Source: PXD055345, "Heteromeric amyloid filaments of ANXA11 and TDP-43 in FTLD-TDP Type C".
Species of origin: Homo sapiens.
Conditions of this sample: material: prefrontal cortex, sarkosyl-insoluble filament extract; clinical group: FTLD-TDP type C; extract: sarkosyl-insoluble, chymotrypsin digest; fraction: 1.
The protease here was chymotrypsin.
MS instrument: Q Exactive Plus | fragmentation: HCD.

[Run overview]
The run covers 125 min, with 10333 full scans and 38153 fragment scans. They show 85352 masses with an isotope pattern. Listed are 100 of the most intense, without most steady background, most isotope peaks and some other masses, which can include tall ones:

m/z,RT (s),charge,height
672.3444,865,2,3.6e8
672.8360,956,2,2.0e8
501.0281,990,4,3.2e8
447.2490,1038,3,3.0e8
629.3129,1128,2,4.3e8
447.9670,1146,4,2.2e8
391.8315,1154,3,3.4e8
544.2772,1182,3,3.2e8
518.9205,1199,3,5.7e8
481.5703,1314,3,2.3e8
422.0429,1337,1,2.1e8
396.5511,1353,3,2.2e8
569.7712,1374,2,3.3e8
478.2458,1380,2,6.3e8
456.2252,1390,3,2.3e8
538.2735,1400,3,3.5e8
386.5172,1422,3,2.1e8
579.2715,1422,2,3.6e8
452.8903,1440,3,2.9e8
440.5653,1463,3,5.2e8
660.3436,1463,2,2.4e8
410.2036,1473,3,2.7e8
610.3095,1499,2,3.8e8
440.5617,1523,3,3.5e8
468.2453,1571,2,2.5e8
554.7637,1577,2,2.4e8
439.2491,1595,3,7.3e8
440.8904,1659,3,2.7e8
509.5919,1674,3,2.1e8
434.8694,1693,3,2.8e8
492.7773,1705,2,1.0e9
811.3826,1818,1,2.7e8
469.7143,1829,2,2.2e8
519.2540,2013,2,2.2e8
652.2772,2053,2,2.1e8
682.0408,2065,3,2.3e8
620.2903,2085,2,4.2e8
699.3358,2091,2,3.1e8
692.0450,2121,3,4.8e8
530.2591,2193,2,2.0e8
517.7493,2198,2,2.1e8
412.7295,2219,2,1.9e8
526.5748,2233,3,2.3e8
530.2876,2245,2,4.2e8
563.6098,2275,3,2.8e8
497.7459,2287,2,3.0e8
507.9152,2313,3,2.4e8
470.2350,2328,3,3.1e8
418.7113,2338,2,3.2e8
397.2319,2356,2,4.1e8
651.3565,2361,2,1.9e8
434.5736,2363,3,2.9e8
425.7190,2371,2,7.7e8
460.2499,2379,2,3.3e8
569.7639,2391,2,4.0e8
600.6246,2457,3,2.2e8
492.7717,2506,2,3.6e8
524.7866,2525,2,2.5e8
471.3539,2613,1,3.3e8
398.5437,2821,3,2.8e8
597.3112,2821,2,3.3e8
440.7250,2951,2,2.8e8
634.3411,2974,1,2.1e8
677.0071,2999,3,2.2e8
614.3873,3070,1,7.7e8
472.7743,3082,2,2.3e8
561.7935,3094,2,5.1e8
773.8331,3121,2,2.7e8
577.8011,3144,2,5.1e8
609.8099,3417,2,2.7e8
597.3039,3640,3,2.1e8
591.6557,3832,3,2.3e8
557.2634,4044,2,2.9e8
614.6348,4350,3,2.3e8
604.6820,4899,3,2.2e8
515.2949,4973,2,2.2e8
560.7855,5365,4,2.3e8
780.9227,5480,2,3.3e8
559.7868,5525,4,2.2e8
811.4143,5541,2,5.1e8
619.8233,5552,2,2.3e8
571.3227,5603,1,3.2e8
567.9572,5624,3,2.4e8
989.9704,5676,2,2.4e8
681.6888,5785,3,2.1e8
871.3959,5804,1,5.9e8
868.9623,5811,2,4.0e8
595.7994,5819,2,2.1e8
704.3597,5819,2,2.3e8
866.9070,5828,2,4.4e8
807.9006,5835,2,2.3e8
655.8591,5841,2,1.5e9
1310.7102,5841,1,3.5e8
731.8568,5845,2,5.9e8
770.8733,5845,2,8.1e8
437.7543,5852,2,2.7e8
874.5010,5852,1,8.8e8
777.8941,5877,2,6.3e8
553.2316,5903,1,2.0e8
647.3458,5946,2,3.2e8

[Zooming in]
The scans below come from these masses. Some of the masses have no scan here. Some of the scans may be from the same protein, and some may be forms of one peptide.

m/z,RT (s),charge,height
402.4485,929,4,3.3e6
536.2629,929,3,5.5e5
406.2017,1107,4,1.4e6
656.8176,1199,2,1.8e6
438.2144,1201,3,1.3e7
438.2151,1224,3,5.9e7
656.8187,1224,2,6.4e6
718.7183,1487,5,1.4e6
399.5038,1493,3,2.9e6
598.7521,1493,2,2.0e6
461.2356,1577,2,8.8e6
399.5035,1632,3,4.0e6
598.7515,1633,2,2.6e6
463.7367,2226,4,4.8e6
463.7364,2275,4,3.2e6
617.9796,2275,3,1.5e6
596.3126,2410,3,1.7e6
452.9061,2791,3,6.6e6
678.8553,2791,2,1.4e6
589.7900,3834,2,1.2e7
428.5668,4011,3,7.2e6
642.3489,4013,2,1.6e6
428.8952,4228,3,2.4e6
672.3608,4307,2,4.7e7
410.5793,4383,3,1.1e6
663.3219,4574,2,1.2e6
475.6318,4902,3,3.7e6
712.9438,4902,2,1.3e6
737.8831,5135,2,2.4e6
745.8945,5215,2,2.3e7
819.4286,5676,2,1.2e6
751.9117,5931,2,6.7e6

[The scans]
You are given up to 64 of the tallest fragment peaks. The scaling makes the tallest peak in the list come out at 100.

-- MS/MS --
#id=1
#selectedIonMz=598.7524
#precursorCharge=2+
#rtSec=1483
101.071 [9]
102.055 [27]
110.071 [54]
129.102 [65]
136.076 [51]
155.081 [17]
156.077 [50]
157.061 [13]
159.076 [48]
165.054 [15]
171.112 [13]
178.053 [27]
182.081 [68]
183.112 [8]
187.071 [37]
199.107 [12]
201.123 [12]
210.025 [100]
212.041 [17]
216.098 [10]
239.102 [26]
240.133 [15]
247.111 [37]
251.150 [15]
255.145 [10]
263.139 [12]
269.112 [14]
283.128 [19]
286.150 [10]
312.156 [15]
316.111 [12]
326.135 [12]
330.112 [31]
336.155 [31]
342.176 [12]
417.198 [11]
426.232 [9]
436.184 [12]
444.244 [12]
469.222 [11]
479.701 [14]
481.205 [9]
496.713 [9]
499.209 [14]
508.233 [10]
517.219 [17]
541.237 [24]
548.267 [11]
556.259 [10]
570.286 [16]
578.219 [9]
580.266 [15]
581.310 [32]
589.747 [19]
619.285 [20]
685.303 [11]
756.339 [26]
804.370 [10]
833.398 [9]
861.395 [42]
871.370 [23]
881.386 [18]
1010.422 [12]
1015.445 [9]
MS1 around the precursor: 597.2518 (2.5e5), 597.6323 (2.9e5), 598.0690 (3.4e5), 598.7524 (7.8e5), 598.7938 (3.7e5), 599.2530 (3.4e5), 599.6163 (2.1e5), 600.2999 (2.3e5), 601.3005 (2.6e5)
Peak assignments: y1 = 182.081 | imm H = 110.071 | imm Y = 136.076 | a2 = 159.076 | b2 = 187.071 | imm E = 102.055 | b6 = 756.339 | y2 = 239.102 | y9++ = 541.237 | b7 = 871.370 | b5 = 619.285 | prec-H2O++ = 589.747 | y7 = 881.386 | b8++ = 479.701 | b9-H2O++ = 499.209 | b7++ = 436.184 | b3 = 316.111 | y3 = 326.135 | y8 = 1010.422 | int FRHD = 556.259 | y8-H2O++ = 496.713 | y5 = 578.219
Candidate peptides:
  DAEFRHDSGY	confident

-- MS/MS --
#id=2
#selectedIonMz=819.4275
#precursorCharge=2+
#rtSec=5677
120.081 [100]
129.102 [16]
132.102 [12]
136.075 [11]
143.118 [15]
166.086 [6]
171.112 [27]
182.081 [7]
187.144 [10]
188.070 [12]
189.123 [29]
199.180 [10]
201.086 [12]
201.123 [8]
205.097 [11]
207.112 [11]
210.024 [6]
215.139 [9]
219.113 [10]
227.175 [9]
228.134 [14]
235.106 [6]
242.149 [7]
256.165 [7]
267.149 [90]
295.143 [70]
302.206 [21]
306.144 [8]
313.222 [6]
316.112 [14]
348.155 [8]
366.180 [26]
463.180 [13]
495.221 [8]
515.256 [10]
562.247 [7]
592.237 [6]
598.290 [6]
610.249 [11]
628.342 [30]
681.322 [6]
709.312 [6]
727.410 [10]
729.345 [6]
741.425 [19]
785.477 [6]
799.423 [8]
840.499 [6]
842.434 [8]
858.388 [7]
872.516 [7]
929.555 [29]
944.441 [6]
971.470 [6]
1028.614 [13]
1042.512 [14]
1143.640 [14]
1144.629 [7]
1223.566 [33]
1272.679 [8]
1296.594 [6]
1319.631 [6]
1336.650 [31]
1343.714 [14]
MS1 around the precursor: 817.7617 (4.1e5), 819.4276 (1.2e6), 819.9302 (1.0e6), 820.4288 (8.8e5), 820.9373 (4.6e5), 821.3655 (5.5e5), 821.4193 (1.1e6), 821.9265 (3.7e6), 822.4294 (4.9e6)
Peak assignments: imm F = 120.081 | a2 = 267.149 | b2 = 295.143 | b12 = 1223.566 | b13 = 1336.650 | y2 = 189.123 | y2-H2O = 171.112 | b3 = 366.180 | y3 = 302.206 | int AED = 316.112 | y14 = 1343.714 | y12 = 1143.640 | int FAED = 463.180 | y11 = 1028.614 | y1 = 132.102 | int AE = 201.086 | b5 = 610.249 | int FA = 219.113 | int II-CO = 199.180 | int II = 227.175 | y13 = 1272.679 | int FAE = 348.155 | b4 = 495.221 | int GAI = 242.149 | y9 = 872.516 | b6 = 709.312 | a6 = 681.322 | b5-H2O = 592.237 | b13-NH3 = 1319.631
Candidate peptides:
  FFAEDVGSNKGAIIGL	confident

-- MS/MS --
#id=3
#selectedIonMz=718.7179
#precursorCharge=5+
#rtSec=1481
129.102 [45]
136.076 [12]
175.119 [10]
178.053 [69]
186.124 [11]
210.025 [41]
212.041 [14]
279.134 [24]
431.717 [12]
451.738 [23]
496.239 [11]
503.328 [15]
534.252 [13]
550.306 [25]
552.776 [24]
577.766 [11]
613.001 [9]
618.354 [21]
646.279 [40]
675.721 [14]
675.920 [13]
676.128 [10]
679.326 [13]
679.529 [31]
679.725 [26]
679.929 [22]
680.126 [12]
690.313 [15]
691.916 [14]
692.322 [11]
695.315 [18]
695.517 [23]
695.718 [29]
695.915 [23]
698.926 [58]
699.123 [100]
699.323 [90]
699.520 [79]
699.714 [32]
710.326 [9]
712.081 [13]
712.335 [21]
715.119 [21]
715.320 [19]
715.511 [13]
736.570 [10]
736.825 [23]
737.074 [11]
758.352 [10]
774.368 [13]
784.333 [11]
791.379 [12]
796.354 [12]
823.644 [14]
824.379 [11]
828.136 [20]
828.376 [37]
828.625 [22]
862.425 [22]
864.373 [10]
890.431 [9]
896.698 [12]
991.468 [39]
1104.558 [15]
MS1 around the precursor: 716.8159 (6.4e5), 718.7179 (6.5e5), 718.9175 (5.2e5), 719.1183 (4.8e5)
Peak assignments: none made
Candidate peptides: not identified

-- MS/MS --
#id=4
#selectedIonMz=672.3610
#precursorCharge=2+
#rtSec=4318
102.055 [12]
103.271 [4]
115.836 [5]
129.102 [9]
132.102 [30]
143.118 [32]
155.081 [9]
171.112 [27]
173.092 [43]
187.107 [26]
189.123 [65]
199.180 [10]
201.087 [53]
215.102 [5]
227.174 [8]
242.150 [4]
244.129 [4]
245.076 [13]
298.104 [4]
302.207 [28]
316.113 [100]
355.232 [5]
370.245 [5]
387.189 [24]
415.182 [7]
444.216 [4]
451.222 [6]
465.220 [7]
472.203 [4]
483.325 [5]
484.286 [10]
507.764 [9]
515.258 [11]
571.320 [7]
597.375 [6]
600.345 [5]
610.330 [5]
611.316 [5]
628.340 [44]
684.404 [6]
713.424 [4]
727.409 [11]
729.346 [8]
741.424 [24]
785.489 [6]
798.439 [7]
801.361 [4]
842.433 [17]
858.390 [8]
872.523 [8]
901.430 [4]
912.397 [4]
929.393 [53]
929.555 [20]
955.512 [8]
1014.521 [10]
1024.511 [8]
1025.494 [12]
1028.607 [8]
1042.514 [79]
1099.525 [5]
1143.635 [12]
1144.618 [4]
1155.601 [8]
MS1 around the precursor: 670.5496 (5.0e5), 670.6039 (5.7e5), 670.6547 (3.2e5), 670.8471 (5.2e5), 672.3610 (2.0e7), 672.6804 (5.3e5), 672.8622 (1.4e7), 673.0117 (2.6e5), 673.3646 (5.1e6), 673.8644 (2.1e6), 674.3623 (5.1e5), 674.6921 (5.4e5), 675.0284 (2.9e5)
Compared with scan 2, this peptide measures about 294.13 Da lighter. Recurring here: that scan's y1, y2, y3, y9, y11 and y12. Moved by the same mass: that scan's b4 to 201.087 (b2 here), b5 to 316.113 (b3 here), b6 to 415.182 (b4 here), b13 to 1042.514 (b11 here).
Peak assignments: b3 = 316.113 | b11 = 1042.514 | y2 = 189.123 | b2 = 201.087 | a2 = 173.092 | y1 = 132.102 | y3 = 302.207 | y2-H2O = 171.112 | int DV-CO = 187.107 | a4 = 387.189 | int ED = 245.076 | b11-NH3 = 1025.494 | imm E = 102.055 | y12 = 1143.635 | int II-CO = 199.180 | a11 = 1014.521 | y9 = 872.523 | b12 = 1155.601 | y11 = 1028.607 | b9 = 858.390 | b11-H2O = 1024.511 | int II = 227.174 | b4 = 415.182 | b10++ = 465.220 | y8 = 785.489 | int KGAI = 370.245 | int DV = 215.102 | int GAII = 355.232 | b3-H2O = 298.104 | b5 = 472.203 | int GAI = 242.150 | b10-NH3 = 912.397 | int VGS = 244.129
Candidate peptides:
  AEDVGSNKGAIIGL	confident

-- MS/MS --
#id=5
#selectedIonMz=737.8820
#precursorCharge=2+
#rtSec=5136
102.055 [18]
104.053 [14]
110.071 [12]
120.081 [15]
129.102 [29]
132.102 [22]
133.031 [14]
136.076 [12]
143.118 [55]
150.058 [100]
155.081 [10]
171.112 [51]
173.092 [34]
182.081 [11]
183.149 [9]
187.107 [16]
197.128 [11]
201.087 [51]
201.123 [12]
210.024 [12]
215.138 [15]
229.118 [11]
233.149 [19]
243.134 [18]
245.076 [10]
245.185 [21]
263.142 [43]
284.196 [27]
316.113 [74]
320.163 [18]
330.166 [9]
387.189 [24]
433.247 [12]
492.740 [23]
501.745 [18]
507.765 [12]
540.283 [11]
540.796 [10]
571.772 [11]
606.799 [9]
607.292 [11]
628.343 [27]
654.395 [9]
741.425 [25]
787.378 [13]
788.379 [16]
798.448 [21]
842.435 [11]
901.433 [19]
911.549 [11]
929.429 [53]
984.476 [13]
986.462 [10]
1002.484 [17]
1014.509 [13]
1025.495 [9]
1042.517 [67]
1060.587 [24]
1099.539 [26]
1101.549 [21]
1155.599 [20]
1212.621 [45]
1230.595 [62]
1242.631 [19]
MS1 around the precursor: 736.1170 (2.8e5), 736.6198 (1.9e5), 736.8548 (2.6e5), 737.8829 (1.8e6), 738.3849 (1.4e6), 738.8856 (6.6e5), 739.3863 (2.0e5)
Against scan 4, the neutral mass is about 131.04 Da heavier. Recurring here: that scan's b2, b3, b11 and b12. Shifted by that mass: that scan's y1 to 263.142 (y2 here), y2 to 320.163 (y3 here), y3 to 433.247 (y4 here).
Peak assignments: y1 = 150.058 | b3 = 316.113 | b11 = 1042.517 | b10 = 929.429 | b2 = 201.087 | b13 = 1212.621 | y2 = 263.142 | a2 = 173.092 | int IIG = 284.196 | y11 = 1060.587 | b12 = 1155.599 | a10 = 901.433 | y3 = 320.163 | imm E = 102.055 | imm M = 104.053 | y4 = 433.247 | b11-NH3 = 1025.495
Candidate peptides:
  AEDVGSNKGAIIGLM	confident

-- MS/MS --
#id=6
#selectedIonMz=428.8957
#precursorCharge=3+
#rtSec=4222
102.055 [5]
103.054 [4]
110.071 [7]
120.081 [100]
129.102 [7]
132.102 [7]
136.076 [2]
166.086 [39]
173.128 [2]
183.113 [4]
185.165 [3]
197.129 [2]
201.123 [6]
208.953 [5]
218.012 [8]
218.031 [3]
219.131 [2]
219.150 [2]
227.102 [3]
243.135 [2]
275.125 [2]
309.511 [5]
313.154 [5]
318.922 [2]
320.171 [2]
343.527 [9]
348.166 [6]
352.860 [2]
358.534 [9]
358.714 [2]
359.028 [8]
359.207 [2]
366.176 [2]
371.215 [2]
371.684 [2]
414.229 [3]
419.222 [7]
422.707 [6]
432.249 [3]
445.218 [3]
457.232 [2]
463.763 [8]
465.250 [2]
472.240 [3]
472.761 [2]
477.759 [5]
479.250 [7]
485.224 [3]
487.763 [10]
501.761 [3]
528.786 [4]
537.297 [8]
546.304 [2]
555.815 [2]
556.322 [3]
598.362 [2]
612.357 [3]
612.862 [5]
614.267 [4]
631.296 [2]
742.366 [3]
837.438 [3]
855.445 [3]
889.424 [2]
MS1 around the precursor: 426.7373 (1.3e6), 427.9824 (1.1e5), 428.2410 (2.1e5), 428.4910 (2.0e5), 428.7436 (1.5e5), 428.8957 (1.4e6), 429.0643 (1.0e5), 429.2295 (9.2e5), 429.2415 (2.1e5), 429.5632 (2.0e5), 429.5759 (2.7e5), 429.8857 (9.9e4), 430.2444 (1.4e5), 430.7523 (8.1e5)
Peak assignments: imm F = 120.081 | y1 = 166.086 | imm H = 110.071 | b3-H2O = 348.166 | a2 = 201.123 | a1 = 102.055 | b8-H2O++ = 477.759 | y2 = 313.154 | y8++ = 528.786 | b5-H2O = 614.267 | b6-H2O = 742.366 | b7-H2O = 855.445 | b4-H2O = 485.224 | b6-H2O++ = 371.684 | y8+++ = 352.860 | b3 = 366.176 | int HH = 275.125
Candidate peptides:
  EVHHQ[+0.9840]KLVFF	likely

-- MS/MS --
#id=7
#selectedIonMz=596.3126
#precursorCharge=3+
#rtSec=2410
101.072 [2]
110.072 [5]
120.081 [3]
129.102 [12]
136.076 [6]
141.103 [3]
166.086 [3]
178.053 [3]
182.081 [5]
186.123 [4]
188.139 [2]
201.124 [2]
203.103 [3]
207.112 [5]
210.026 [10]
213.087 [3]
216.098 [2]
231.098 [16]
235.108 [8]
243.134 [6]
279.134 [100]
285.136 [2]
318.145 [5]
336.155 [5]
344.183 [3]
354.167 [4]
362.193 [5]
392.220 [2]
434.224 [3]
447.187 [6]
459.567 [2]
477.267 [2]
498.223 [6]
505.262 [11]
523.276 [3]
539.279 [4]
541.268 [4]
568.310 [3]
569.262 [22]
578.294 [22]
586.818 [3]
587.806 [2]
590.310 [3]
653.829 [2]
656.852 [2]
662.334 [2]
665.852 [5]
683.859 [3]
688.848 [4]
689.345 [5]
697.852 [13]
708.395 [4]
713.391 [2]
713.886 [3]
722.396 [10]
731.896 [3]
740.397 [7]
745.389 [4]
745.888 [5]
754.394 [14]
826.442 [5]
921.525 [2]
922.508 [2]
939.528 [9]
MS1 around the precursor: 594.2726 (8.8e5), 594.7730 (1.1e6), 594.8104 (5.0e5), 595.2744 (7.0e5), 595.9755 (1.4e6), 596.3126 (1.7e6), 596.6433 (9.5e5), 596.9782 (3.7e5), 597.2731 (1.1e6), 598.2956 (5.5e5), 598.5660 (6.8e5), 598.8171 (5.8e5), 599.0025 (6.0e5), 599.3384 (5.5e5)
Peak assignments: y2 = 279.134 | b5 = 569.262 | b15++ = 754.394 | b14++ = 697.852 | b5-CH4SO = 505.262 | imm Y = 136.076 | b4 = 498.223 | imm H = 110.072 | b15-NH3++ = 745.888 | b14-NH3++ = 689.345 | y1 = 182.081 | int GK = 186.123 | a5 = 541.268 | b14-H2O++ = 688.848 | b15-H2O++ = 745.389 | b4-CH4SO = 434.224 | int SQ = 216.098 | imm Q = 101.072 | b5++ = 285.136 | b13++ = 662.334 | int LS = 201.124 | y3 = 392.220
Candidate peptides:
  GRM[+15.9949]HAPGKGLSQSALPY isolated at M+1	probable

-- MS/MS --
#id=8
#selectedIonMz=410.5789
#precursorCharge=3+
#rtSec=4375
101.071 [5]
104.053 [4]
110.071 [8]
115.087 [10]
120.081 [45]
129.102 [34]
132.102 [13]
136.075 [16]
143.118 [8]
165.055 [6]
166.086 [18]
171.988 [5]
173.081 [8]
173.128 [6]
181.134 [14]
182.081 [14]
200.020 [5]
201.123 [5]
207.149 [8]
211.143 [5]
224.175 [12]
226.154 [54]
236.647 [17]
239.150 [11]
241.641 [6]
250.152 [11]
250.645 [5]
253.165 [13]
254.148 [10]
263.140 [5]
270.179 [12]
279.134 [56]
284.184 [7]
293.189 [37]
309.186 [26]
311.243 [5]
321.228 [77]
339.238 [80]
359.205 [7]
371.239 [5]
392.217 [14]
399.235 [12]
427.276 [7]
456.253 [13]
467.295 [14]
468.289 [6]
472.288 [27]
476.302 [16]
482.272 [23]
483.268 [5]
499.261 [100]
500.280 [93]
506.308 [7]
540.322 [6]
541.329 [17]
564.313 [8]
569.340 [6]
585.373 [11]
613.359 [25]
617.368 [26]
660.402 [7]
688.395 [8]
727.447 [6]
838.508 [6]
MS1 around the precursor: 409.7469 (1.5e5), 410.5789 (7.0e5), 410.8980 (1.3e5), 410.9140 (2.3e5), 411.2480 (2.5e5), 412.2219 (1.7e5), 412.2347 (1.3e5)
Peak assignments: b4 = 500.280 | int LPK = 339.238 | y2 = 279.134 | a4 = 472.288 | y5++ = 309.186 | y5 = 617.368 | b5 = 613.359 | b4-H2O = 482.272 | imm Y = 136.075 | b8++ = 476.302 | b8-H2O++ = 467.295 | y1 = 182.081 | y3 = 392.217 | b2-NH3 = 253.165 | b3 = 399.235 | a5 = 585.373 | b4-H2O++ = 241.641 | b7 = 838.508 | a3 = 371.239 | b4++ = 250.645
Candidate peptides:
  LRETLPKIPY	confident

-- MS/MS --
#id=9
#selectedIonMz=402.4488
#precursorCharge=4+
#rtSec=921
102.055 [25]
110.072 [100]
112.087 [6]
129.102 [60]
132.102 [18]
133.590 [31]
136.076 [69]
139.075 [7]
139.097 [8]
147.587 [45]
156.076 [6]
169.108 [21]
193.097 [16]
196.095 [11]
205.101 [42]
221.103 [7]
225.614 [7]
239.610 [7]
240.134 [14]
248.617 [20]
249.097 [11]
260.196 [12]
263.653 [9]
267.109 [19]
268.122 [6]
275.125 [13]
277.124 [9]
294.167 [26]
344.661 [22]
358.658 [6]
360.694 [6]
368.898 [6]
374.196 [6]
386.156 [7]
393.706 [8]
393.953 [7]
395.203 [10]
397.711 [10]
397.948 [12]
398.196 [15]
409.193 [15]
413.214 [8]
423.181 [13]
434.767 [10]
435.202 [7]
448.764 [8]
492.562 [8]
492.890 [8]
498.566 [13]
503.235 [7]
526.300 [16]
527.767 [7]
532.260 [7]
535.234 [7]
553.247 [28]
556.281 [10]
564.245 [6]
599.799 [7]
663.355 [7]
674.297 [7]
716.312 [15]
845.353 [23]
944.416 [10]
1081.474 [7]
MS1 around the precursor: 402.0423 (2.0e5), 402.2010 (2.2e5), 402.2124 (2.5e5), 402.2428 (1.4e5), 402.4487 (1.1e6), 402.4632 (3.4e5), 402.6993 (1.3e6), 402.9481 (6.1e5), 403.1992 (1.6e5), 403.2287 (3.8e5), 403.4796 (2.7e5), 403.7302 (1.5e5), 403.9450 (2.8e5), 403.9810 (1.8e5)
Peak assignments: imm H = 110.072 | imm Y = 136.076 | b2++ = 147.587 | b3++ = 205.101 | b5 = 553.247 | b2 = 294.167 | imm E = 102.055 | b7 = 845.353 | b4++ = 248.617 | int HQ[+0.9840] = 267.109 | y1 = 132.102 | y4 = 526.300 | b3 = 409.193 | prec-NH3++++ = 398.196 | b6 = 716.312 | int HH = 275.125 | b7++ = 423.181 | prec-H2O++++ = 397.948 | y2 = 260.196 | b3-H2O++ = 196.095 | b8 = 944.416 | int HQ[+0.9840]K = 395.203 | y9++ = 556.281 | y4++ = 263.653 | b5++ = 277.124 | b12+++ = 492.562 | int EVHH = 503.235 | b11++ = 674.297 | b5-H2O = 535.234 | y10++ = 599.799 | b2-NH3++ = 139.075 | b4-H2O++ = 239.610 | y8++ = 527.767 | int HHQ[+0.9840]K = 532.260 | y5 = 663.355 | b9 = 1081.474 | imm R-NH3 = 112.087 | b5-H2O++ = 268.122 | b6++ = 358.658 | int VHH = 374.196
Candidate peptides:
  RHDSGYEVHHQ[+0.9840]KL	probable

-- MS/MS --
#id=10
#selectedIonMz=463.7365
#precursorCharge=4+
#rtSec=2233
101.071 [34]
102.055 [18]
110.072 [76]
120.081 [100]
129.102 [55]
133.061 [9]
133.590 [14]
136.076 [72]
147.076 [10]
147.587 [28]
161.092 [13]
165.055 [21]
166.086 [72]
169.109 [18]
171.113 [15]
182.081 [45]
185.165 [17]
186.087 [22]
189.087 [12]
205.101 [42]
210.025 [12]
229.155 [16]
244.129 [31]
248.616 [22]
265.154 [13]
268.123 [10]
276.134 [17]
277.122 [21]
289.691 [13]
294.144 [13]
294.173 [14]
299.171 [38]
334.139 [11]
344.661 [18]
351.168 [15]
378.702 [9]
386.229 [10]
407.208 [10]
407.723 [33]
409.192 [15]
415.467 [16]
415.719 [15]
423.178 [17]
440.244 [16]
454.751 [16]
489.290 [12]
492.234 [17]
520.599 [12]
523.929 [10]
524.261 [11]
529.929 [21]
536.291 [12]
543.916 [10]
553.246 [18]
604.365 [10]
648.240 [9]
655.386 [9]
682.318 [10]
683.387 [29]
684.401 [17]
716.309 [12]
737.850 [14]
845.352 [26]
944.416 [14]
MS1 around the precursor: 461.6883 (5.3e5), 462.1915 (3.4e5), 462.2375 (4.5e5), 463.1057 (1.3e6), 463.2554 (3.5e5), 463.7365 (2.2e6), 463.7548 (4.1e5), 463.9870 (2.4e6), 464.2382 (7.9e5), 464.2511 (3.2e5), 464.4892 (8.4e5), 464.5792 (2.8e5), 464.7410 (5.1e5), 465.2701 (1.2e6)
Relative to scan 9, this peptide measures about 245.15 Da heavier. Shared peaks include that scan's b3++, b4++, b5, b5++, b6, b7, b7++ and b8. Moved by the same mass, divided by the ion's charge: that scan's y4++ to 386.229 (y6++ here).
Peak assignments: imm F = 120.081 | imm H = 110.072 | y1 = 166.086 | imm Y = 136.076 | b3++ = 205.101 | imm Q = 101.071 | b2++ = 147.587 | b7 = 845.352 | b4++ = 248.616 | b13+++ = 529.929 | b5++ = 277.122 | b5 = 553.246 | imm E = 102.055 | b12+++ = 492.234 | b7++ = 423.178 | y7++ = 454.751 | b3 = 409.192 | b8 = 944.416 | b12++ = 737.850 | y2 = 265.154 | b6 = 716.309 | b5-H2O++ = 268.123 | y6++ = 386.229
Candidate peptides:
  RHDSGYEVHHQKLVF	confident

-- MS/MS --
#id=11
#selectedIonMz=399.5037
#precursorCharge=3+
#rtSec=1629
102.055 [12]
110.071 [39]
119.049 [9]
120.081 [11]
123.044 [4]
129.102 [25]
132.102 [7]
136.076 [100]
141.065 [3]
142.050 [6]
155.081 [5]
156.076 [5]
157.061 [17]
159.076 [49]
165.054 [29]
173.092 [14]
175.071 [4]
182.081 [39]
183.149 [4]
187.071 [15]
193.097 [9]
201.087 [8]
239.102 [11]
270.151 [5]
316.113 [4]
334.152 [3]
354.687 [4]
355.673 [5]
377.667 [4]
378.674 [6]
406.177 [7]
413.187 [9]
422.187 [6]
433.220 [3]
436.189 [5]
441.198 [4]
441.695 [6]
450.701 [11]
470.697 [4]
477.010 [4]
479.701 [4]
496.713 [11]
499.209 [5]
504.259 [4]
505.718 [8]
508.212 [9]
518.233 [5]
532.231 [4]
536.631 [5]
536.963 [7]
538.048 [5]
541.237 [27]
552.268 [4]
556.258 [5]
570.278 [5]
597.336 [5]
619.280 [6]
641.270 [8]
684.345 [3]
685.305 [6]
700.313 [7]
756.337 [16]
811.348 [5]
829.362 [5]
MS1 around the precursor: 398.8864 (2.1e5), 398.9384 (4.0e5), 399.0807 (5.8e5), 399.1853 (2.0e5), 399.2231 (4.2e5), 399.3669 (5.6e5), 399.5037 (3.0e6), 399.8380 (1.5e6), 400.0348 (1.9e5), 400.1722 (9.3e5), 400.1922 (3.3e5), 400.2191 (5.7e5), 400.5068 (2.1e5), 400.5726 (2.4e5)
The same neutral mass as scan 1, at another charge, but 2 min later. Recurring here: that scan's b3, b5, b6, b7++, b8++, y1, y2 and y9++.
Peak assignments: imm Y = 136.076 | a2 = 159.076 | imm H = 110.071 | y1 = 182.081 | y9++ = 541.237 | b6 = 756.337 | b2 = 187.071 | int AE-CO = 173.092 | imm E = 102.055 | y2 = 239.102 | imm F = 120.081 | y8-H2O++ = 496.713 | b9++ = 508.212 | y8++ = 505.718 | int AE = 201.087 | b6++ = 378.674 | b5 = 619.280 | int FRHD = 556.258 | b9-H2O++ = 499.209 | int EFRH = 570.278 | b7++ = 436.189 | b8-H2O++ = 470.697 | b3 = 316.113 | int AEFR = 504.259 | y7++ = 441.198 | y9-H2O++ = 532.231 | b8++ = 479.701 | int EFR = 433.220
Candidate peptides:
  DAEFRHDSGY	confident

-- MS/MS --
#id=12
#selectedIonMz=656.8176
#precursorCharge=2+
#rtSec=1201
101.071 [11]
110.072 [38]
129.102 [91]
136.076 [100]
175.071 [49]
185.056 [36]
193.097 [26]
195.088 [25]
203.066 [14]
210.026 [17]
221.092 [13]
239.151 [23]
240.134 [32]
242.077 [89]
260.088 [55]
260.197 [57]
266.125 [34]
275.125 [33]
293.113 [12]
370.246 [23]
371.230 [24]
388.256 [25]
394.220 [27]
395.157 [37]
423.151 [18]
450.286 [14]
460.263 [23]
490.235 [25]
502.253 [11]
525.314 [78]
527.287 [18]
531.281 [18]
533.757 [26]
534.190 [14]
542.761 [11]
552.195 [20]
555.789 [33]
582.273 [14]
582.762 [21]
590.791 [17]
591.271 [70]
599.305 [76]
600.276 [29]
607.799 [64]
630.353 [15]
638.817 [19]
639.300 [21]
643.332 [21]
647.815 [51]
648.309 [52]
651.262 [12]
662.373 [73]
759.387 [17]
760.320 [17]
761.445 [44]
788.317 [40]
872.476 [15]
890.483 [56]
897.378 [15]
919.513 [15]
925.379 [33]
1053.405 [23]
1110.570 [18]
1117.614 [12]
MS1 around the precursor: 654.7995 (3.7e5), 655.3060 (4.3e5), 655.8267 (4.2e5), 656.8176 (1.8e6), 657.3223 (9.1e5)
Peak assignments: imm Y = 136.076 | b3-H2O = 242.077 | y4 = 525.314 | y10++ = 599.305 | y5 = 662.373 | b10++ = 591.271 | y2 = 260.197 | y7 = 890.483 | b3 = 260.088 | prec-NH3++ = 648.309 | prec-H2O++ = 647.815 | a2 = 175.071 | y6 = 761.445 | b7 = 788.317 | imm H = 110.072 | a4 = 395.157 | b2-H2O = 185.056 | int HQ = 266.125 | b8 = 925.379 | int HH = 275.125 | y9++ = 555.789 | int HQK = 394.220 | int GY-CO = 193.097 | y3 = 388.256 | y3-NH3 = 371.230 | y3-H2O = 370.246 | b10-NH3++ = 582.762 | b5 = 552.195 | y9 = 1110.570 | int HHQK = 531.281 | b4 = 423.151 | y10-NH3++ = 590.791 | y7-H2O = 872.476 | b2 = 203.066 | int GY = 221.092 | int YE = 293.113 | b6 = 651.262 | int VHHQ = 502.253 | imm Q = 101.071
Candidate peptides:
  DSGYEVHHQKL	confident

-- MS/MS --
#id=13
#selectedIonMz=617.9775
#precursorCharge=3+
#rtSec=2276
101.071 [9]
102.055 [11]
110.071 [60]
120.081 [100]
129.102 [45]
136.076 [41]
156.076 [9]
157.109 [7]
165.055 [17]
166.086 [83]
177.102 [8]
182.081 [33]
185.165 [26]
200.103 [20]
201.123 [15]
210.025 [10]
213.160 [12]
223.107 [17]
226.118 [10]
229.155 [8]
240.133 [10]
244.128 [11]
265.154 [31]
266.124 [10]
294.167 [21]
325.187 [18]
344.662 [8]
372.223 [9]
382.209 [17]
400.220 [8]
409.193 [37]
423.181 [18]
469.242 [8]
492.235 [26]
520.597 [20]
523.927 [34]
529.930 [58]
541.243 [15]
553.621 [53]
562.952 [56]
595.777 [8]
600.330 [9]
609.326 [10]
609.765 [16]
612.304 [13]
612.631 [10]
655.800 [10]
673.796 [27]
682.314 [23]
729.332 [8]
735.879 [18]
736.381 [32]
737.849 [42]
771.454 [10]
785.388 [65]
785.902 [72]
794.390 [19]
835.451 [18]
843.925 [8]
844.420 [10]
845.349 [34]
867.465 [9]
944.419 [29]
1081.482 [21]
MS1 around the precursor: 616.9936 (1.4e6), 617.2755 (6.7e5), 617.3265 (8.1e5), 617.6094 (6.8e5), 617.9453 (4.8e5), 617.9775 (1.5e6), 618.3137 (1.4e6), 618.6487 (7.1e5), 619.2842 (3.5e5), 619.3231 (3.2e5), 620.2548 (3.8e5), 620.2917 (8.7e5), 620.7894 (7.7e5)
Same neutral mass as scan 10, at another charge. The peaks in common include scan 10's b3, b7, b7++, b8, b12++, y1 and y2.
Peak assignments: imm F = 120.081 | y1 = 166.086 | b13-H2O++ = 785.388 | imm H = 110.071 | b12++ = 737.849 | imm Y = 136.076 | b3 = 409.193 | b7 = 845.349 | y2 = 265.154 | b8 = 944.419 | b11++ = 673.796 | int LV-CO = 185.165 | b2 = 294.167 | b9 = 1081.482 | b13++ = 794.390 | b7++ = 423.181 | b9++ = 541.243 | prec-NH3+++ = 612.304 | int LV = 213.160 | imm E = 102.055 | int HQ = 266.124 | y6 = 771.454 | b14++ isotope = 844.420 | imm Q = 101.071 | b14++ = 843.925 | b12-NH3++ = 729.332
Candidate peptides:
  RHDSGYEVHHQKLVF	confident

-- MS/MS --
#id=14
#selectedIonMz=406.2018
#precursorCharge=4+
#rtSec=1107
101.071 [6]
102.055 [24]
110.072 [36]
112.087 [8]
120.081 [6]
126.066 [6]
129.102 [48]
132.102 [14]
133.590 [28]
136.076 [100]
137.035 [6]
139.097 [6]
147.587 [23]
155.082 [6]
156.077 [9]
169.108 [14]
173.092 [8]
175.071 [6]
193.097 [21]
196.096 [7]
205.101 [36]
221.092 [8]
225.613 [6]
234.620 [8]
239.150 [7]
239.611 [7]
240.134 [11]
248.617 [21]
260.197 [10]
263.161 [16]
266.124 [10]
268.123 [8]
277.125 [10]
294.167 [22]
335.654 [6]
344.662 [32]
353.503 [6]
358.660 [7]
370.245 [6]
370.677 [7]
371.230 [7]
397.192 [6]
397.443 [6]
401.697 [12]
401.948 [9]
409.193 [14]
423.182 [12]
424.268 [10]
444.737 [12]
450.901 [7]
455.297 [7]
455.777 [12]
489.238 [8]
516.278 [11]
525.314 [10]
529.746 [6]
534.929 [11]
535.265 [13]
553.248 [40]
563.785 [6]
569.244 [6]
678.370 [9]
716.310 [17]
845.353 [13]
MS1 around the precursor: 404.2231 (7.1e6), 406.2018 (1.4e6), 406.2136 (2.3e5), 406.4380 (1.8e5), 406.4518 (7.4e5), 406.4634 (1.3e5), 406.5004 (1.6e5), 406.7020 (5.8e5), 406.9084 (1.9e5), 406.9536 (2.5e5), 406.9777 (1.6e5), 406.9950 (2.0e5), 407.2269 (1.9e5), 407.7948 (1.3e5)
Relative to scan 9, this peptide measures about 15.01 Da heavier. Shared peaks include scan 9's b5, b5++, b6, b6++, b7, b7++, y1 and y2. Shifted by that mass, divided by the ion's charge: that scan's y5 to 678.370, y9++ to 563.785.
Peak assignments: imm Y = 136.076 | b5 = 553.248 | imm H = 110.072 | b3++ = 205.101 | imm E = 102.055 | b2++ = 147.587 | b2 = 294.167 | b4++ = 248.617 | int GY-CO = 193.097 | b6 = 716.310 | y4++ = 263.161 | b3 = 409.193 | y1 = 132.102 | b7 = 845.353 | b7++ = 423.182 | prec-H2O++++ = 401.697 | y7-H2O++ = 444.737 | b5++ = 277.125 | y4 = 525.314 | y2 = 260.197 | int HQ = 266.124 | prec-NH3++++ = 401.948 | y5 = 678.370 | b5-H2O++ = 268.123 | int GY = 221.092 | imm R-NH3 = 112.087 | b3-H2O++ = 196.096 | b4-H2O++ = 239.611 | b6++ = 358.660 | y3-NH3 = 371.230 | y3-H2O = 370.245 | imm Q = 101.071 | y9++ = 563.785
Candidate peptides:
  RHDSGYEVH[+15.9949]HQKL	probable

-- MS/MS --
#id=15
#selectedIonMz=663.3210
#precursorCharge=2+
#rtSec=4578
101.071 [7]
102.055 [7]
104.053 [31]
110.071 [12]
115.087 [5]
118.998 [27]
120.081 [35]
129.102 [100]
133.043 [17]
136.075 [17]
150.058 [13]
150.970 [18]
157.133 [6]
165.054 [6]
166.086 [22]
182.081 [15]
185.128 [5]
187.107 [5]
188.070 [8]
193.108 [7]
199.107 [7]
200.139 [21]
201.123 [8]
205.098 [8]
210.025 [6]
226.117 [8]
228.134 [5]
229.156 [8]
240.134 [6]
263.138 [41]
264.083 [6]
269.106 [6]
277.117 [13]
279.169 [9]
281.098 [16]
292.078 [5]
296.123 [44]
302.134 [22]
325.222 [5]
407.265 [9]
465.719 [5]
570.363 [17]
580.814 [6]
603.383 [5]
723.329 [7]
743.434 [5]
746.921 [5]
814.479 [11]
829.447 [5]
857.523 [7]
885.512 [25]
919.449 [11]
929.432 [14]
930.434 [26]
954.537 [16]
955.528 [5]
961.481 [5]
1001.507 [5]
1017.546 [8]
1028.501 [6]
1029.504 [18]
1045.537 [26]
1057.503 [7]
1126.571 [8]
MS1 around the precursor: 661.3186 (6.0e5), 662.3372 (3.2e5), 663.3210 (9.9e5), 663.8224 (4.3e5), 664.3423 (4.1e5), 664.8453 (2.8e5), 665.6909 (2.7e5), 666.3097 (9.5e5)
Peak assignments: imm M = 104.053 | b10 = 1045.537 | b9 = 885.512 | imm C(cam) = 133.043 | y2 = 281.098 | y1 = 150.058 | b8 = 814.479 | a10 = 1017.546 | a9 = 857.523 | b10-NH3 = 1028.501 | b7 = 743.434
Candidate peptides:
  GLRITTTAAC[+57.0215]MM	probable

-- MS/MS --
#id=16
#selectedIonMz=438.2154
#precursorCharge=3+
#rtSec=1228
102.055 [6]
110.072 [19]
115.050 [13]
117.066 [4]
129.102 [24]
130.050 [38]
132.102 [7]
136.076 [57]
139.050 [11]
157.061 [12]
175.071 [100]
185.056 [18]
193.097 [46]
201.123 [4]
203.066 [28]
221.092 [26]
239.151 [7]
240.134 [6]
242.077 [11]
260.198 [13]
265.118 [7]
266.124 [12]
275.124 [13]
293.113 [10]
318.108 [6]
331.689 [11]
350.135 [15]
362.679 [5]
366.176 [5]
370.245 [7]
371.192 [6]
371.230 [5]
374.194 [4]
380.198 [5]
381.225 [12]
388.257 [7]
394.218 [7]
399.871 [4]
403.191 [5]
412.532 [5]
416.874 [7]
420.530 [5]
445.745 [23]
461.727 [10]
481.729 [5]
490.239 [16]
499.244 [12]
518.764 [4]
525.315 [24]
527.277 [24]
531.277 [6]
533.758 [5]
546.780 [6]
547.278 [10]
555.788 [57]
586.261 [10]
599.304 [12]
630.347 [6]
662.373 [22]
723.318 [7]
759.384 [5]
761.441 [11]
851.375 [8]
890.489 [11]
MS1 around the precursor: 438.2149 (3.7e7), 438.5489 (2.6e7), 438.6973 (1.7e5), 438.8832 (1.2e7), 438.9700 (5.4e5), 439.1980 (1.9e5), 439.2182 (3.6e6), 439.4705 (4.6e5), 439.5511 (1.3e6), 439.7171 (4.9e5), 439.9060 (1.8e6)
Same neutral mass as scan 12, at another charge and at about the same time. Shared peaks include scan 12's y2, y3, y4, y5, y6, y7, y9++ and y10++.
Peak assignments: a2 = 175.071 | y9++ = 555.788 | imm Y = 136.076 | int GY-CO = 193.097 | b2 = 203.066 | int GY = 221.092 | y8++ = 527.277 | y4 = 525.315 | y7++ = 445.745 | y5 = 662.373 | imm H = 110.072 | b2-H2O = 185.056 | int GYE = 350.135 | y2 = 260.198 | int HH = 275.124 | y10++ = 599.304 | y6++ = 381.225 | int HQ = 266.124 | y6 = 761.441 | y5++ = 331.689 | y7 = 890.489 | b3-H2O = 242.077 | int YE = 293.113 | y9-NH3++ = 547.278 | y3 = 388.257 | y1 = 132.102 | y3-H2O = 370.245 | int YE-CO = 265.118 | int HQK = 394.218 | int HHQK = 531.277 | imm E = 102.055 | y9-H2O++ = 546.780 | y3-NH3 = 371.230 | int EVH = 366.176 | y8-NH3++ = 518.764 | int VHH = 374.194 | y10+++ = 399.871
Candidate peptides:
  DSGYEVHHQKL	confident

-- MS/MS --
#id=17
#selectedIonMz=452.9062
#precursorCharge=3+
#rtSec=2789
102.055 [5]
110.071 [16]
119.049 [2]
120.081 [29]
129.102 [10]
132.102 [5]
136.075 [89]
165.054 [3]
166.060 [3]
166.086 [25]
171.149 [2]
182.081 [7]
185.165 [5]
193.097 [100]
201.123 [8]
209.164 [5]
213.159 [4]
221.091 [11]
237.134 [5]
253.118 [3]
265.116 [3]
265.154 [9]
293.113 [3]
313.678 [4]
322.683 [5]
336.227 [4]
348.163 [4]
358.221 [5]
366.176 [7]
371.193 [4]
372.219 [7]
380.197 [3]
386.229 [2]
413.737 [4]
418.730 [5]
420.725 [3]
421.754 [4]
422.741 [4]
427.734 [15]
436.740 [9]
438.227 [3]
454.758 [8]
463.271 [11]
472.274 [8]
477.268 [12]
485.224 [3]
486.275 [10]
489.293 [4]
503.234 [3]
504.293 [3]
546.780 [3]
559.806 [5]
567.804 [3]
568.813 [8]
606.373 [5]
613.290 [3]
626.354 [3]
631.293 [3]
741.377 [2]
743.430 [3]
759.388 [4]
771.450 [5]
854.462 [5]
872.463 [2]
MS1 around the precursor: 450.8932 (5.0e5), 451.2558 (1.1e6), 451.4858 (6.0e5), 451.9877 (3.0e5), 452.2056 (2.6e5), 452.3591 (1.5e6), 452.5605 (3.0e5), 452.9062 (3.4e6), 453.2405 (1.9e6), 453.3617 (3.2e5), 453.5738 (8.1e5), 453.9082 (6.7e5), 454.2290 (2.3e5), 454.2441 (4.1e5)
Against scan 13, the neutral mass is about 495.21 Da lighter. Shared peaks include scan 13's y1, y2 and y6. Moved by the same mass, divided by the ion's charge: scan 13's b13++ to 546.780 (b9++ here).
Peak assignments: a2 = 193.097 | imm Y = 136.075 | imm F = 120.081 | y1 = 166.086 | imm H = 110.071 | b2 = 221.091 | y2 = 265.154 | y7++ = 454.758 | y9++ = 568.813 | int EVH = 366.176 | y9-H2O++ = 559.806 | int LV-CO = 185.165 | int VH = 237.134 | imm E = 102.055 | y6 = 771.450 | int LV = 213.159 | b9++ = 546.780 | y8++ = 504.293 | int YE-CO = 265.116 | int YE = 293.113 | int EVHH = 503.234 | y6++ = 386.229
Candidate peptides:
  GYEVHHQKLVF	confident

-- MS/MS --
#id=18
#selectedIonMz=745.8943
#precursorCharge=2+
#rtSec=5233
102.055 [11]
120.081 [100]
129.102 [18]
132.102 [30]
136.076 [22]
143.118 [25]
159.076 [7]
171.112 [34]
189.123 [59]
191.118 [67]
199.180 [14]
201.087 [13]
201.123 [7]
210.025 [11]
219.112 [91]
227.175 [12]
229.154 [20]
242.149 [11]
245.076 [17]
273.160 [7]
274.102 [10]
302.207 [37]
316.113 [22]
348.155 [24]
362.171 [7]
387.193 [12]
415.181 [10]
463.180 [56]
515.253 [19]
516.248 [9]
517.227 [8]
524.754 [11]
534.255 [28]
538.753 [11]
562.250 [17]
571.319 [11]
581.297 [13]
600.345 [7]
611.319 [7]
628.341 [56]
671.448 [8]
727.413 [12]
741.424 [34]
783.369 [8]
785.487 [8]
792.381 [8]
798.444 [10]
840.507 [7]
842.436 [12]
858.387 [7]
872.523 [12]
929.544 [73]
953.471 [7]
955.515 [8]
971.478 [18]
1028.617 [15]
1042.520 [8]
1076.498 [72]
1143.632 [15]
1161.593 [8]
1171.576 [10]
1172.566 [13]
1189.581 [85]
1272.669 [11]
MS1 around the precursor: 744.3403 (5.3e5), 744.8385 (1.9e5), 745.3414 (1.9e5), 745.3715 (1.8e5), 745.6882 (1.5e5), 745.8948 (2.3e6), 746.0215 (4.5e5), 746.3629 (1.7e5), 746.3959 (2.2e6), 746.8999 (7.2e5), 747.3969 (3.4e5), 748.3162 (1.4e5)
Relative to scan 2, the neutral mass is about 147.07 Da lighter. The peaks in common include that scan's y1, y2, y3, y9, y11, y12 and y13. Shifted by that mass: scan 2's b3 to 219.112 (b2 here), b4 to 348.155 (b3 here), b5 to 463.180 (b4 here), b6 to 562.250 (b5 here), b12 to 1076.498 (b11 here).
Peak assignments: imm F = 120.081 | b2 = 219.112 | b12 = 1189.581 | y10 = 929.544 | b11 = 1076.498 | a2 = 191.118 | y2 = 189.123 | b4 = 463.180 | y3 = 302.207 | y2-H2O = 171.112 | y1 = 132.102 | a5 = 534.255 | b3 = 348.155 | int AED = 316.113 | int ED = 245.076 | b5 = 562.250 | y11 = 1028.617 | y12 = 1143.632 | int II-CO = 199.180 | b12-NH3 = 1172.566 | int AE = 201.087 | int II = 227.175 | y9 = 872.523 | y13 = 1272.669 | int GAI = 242.149 | imm E = 102.055 | b11++ = 538.753 | int AEDV = 415.181 | b12-H2O = 1171.576 | y8 = 785.487 | a12 = 1161.593 | y7 = 671.448
Candidate peptides:
  FAEDVGSNKGAIIGL	confident

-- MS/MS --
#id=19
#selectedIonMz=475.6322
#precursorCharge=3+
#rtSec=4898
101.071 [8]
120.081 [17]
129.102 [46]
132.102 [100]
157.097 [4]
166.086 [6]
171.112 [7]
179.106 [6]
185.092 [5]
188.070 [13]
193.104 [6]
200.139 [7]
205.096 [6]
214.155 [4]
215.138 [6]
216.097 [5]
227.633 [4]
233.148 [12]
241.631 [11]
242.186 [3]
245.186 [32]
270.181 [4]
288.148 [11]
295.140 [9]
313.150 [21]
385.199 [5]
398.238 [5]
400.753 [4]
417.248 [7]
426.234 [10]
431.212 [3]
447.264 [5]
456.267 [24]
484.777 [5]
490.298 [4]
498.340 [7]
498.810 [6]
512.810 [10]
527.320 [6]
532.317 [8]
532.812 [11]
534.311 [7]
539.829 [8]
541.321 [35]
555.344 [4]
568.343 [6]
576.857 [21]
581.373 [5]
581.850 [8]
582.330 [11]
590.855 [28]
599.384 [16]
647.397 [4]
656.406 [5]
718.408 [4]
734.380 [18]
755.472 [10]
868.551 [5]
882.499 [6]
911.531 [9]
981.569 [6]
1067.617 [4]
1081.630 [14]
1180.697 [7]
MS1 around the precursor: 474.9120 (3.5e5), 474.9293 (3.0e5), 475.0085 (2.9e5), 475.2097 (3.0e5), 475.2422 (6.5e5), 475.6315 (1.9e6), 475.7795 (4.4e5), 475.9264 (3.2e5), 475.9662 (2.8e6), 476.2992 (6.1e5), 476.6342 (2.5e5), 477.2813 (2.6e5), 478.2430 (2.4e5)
Peak assignments: y1 = 132.102 | int GV-CO = 129.102 | b11++ = 541.321 | y2 = 245.186 | b12++ = 590.855 | b9++ = 456.267 | int PSQ = 313.150 | b6 = 599.384 | b11 = 1081.630 | b11-NH3++ = 532.812 | b10++ = 512.810 | int PSQI = 426.234 | int PSQ-H2O = 295.140 | b9 = 911.531 | imm Q = 101.071 | b12-H2O++ = 581.850 | b11-H2O++ = 532.317 | b12 = 1180.697 | b2 = 200.139 | int GL = 171.112 | b5 = 498.340 | int LT = 215.138 | int QIGV = 398.238 | int SQ = 216.097 | int PS = 185.092 | b6-H2O = 581.373 | b9-H2O++ = 447.264 | int GV = 157.097 | b13++ = 647.397 | int IGV = 270.181
Candidate peptides:
  AKKGLTPSQIGVIL	confident

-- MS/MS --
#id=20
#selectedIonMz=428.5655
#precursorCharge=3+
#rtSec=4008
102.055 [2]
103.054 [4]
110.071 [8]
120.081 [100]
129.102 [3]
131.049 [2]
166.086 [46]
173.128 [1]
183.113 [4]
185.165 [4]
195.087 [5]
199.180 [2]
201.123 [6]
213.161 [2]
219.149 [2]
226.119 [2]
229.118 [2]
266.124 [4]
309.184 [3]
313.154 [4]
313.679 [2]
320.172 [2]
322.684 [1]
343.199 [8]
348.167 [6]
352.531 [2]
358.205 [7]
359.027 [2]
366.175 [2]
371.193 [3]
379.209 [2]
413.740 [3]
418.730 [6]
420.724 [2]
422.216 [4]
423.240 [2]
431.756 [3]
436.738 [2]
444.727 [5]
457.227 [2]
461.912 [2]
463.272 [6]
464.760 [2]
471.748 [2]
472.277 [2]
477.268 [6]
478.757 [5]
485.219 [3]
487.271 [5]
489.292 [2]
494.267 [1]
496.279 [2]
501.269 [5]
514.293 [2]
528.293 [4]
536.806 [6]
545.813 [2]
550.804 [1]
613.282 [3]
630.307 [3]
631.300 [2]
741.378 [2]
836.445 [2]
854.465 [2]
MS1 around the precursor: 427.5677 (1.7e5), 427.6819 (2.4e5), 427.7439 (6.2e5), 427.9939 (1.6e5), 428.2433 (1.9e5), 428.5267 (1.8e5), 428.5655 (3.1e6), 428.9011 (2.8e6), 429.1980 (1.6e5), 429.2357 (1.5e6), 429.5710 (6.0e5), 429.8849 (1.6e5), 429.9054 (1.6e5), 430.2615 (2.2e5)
Peak assignments: imm F = 120.081 | y1 = 166.086 | imm H = 110.071 | b8-H2O++ = 477.268 | a2 = 201.123 | b3-H2O = 348.167 | int LV-CO = 185.165 | y2 = 313.154 | int HQ = 266.124 | y8++ = 528.293 | b6-H2O++ = 371.193 | b5-H2O = 613.282 | b4-H2O = 485.219 | b6-H2O = 741.378 | b3 = 366.175 | b7++ = 436.738 | int LV = 213.161 | b7-H2O = 854.465 | a1 = 102.055 | y8+++ = 352.531 | b5 = 631.300 | b2 = 229.118 | b9-H2O++ = 550.804
Candidate peptides:
  EVHHQKLVFF	probable

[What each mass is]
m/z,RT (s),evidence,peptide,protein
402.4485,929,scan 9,RHDSGYEVHHQ[+0.9840]KL,APP
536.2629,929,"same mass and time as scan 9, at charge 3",RHDSGYEVHHQ[+0.9840]KL,APP
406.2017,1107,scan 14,RHDSGYEVH[+15.9949]HQKL,APP
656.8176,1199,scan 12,DSGYEVHHQKL,APP
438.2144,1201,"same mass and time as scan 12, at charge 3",DSGYEVHHQKL,APP
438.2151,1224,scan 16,DSGYEVHHQKL,APP
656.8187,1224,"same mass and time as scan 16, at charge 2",DSGYEVHHQKL,APP
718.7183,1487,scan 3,no label,-
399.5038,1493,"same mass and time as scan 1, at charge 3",DAEFRHDSGY,APP
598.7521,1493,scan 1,DAEFRHDSGY,APP
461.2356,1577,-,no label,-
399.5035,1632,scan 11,DAEFRHDSGY,APP
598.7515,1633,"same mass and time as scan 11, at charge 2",DAEFRHDSGY,APP
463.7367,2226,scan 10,RHDSGYEVHHQKLVF,APP
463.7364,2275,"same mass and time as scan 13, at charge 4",RHDSGYEVHHQKLVF,APP
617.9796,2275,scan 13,RHDSGYEVHHQKLVF,APP
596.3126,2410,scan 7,GRM[+15.9949]HAPGKGLSQSALPY isolated at M+1,RPS13
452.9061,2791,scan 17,GYEVHHQKLVF,APP
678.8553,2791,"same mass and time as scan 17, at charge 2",GYEVHHQKLVF,APP
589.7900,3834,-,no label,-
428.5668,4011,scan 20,EVHHQKLVFF,APP
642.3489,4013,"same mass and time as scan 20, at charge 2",EVHHQKLVFF,APP
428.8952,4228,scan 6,EVHHQ[+0.9840]KLVFF (uncertain),"APP, if the peptide is right"
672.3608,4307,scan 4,AEDVGSNKGAIIGL,APP
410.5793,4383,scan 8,LRETLPKIPY,GABRB1 (or a close relative)
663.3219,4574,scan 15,GLRITTTAAC[+57.0215]MM,GABRB1 (or a close relative)
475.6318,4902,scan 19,AKKGLTPSQIGVIL,RPS13
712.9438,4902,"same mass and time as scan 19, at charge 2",AKKGLTPSQIGVIL,RPS13
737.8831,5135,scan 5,AEDVGSNKGAIIGLM,APP
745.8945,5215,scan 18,FAEDVGSNKGAIIGL,APP
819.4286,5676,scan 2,FFAEDVGSNKGAIIGL,APP
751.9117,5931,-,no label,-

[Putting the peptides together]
- Scans 1, 2, 4, 5, 9, 10, 11, 12, 13, 14, 16, 17, 18 and 20: 10 peptides of Amyloid-beta precursor protein (APP, P05067). These scans cover residues 672-706 of its 770 residues. Scan 6 may belong here too.
- Scans 7 and 19: 2 peptides of Small ribosomal subunit protein uS15 (RPS13, P62277). These scans cover residues 2-18 and 41-54 of its 151 residues.
- Scans 8 and 15: 2 peptides of Gamma-aminobutyric acid receptor subunit beta-1 (GABRB1, P18505). These scans cover residues 152-163 and 293-302 of its 474 residues. Each could also come from a close relative.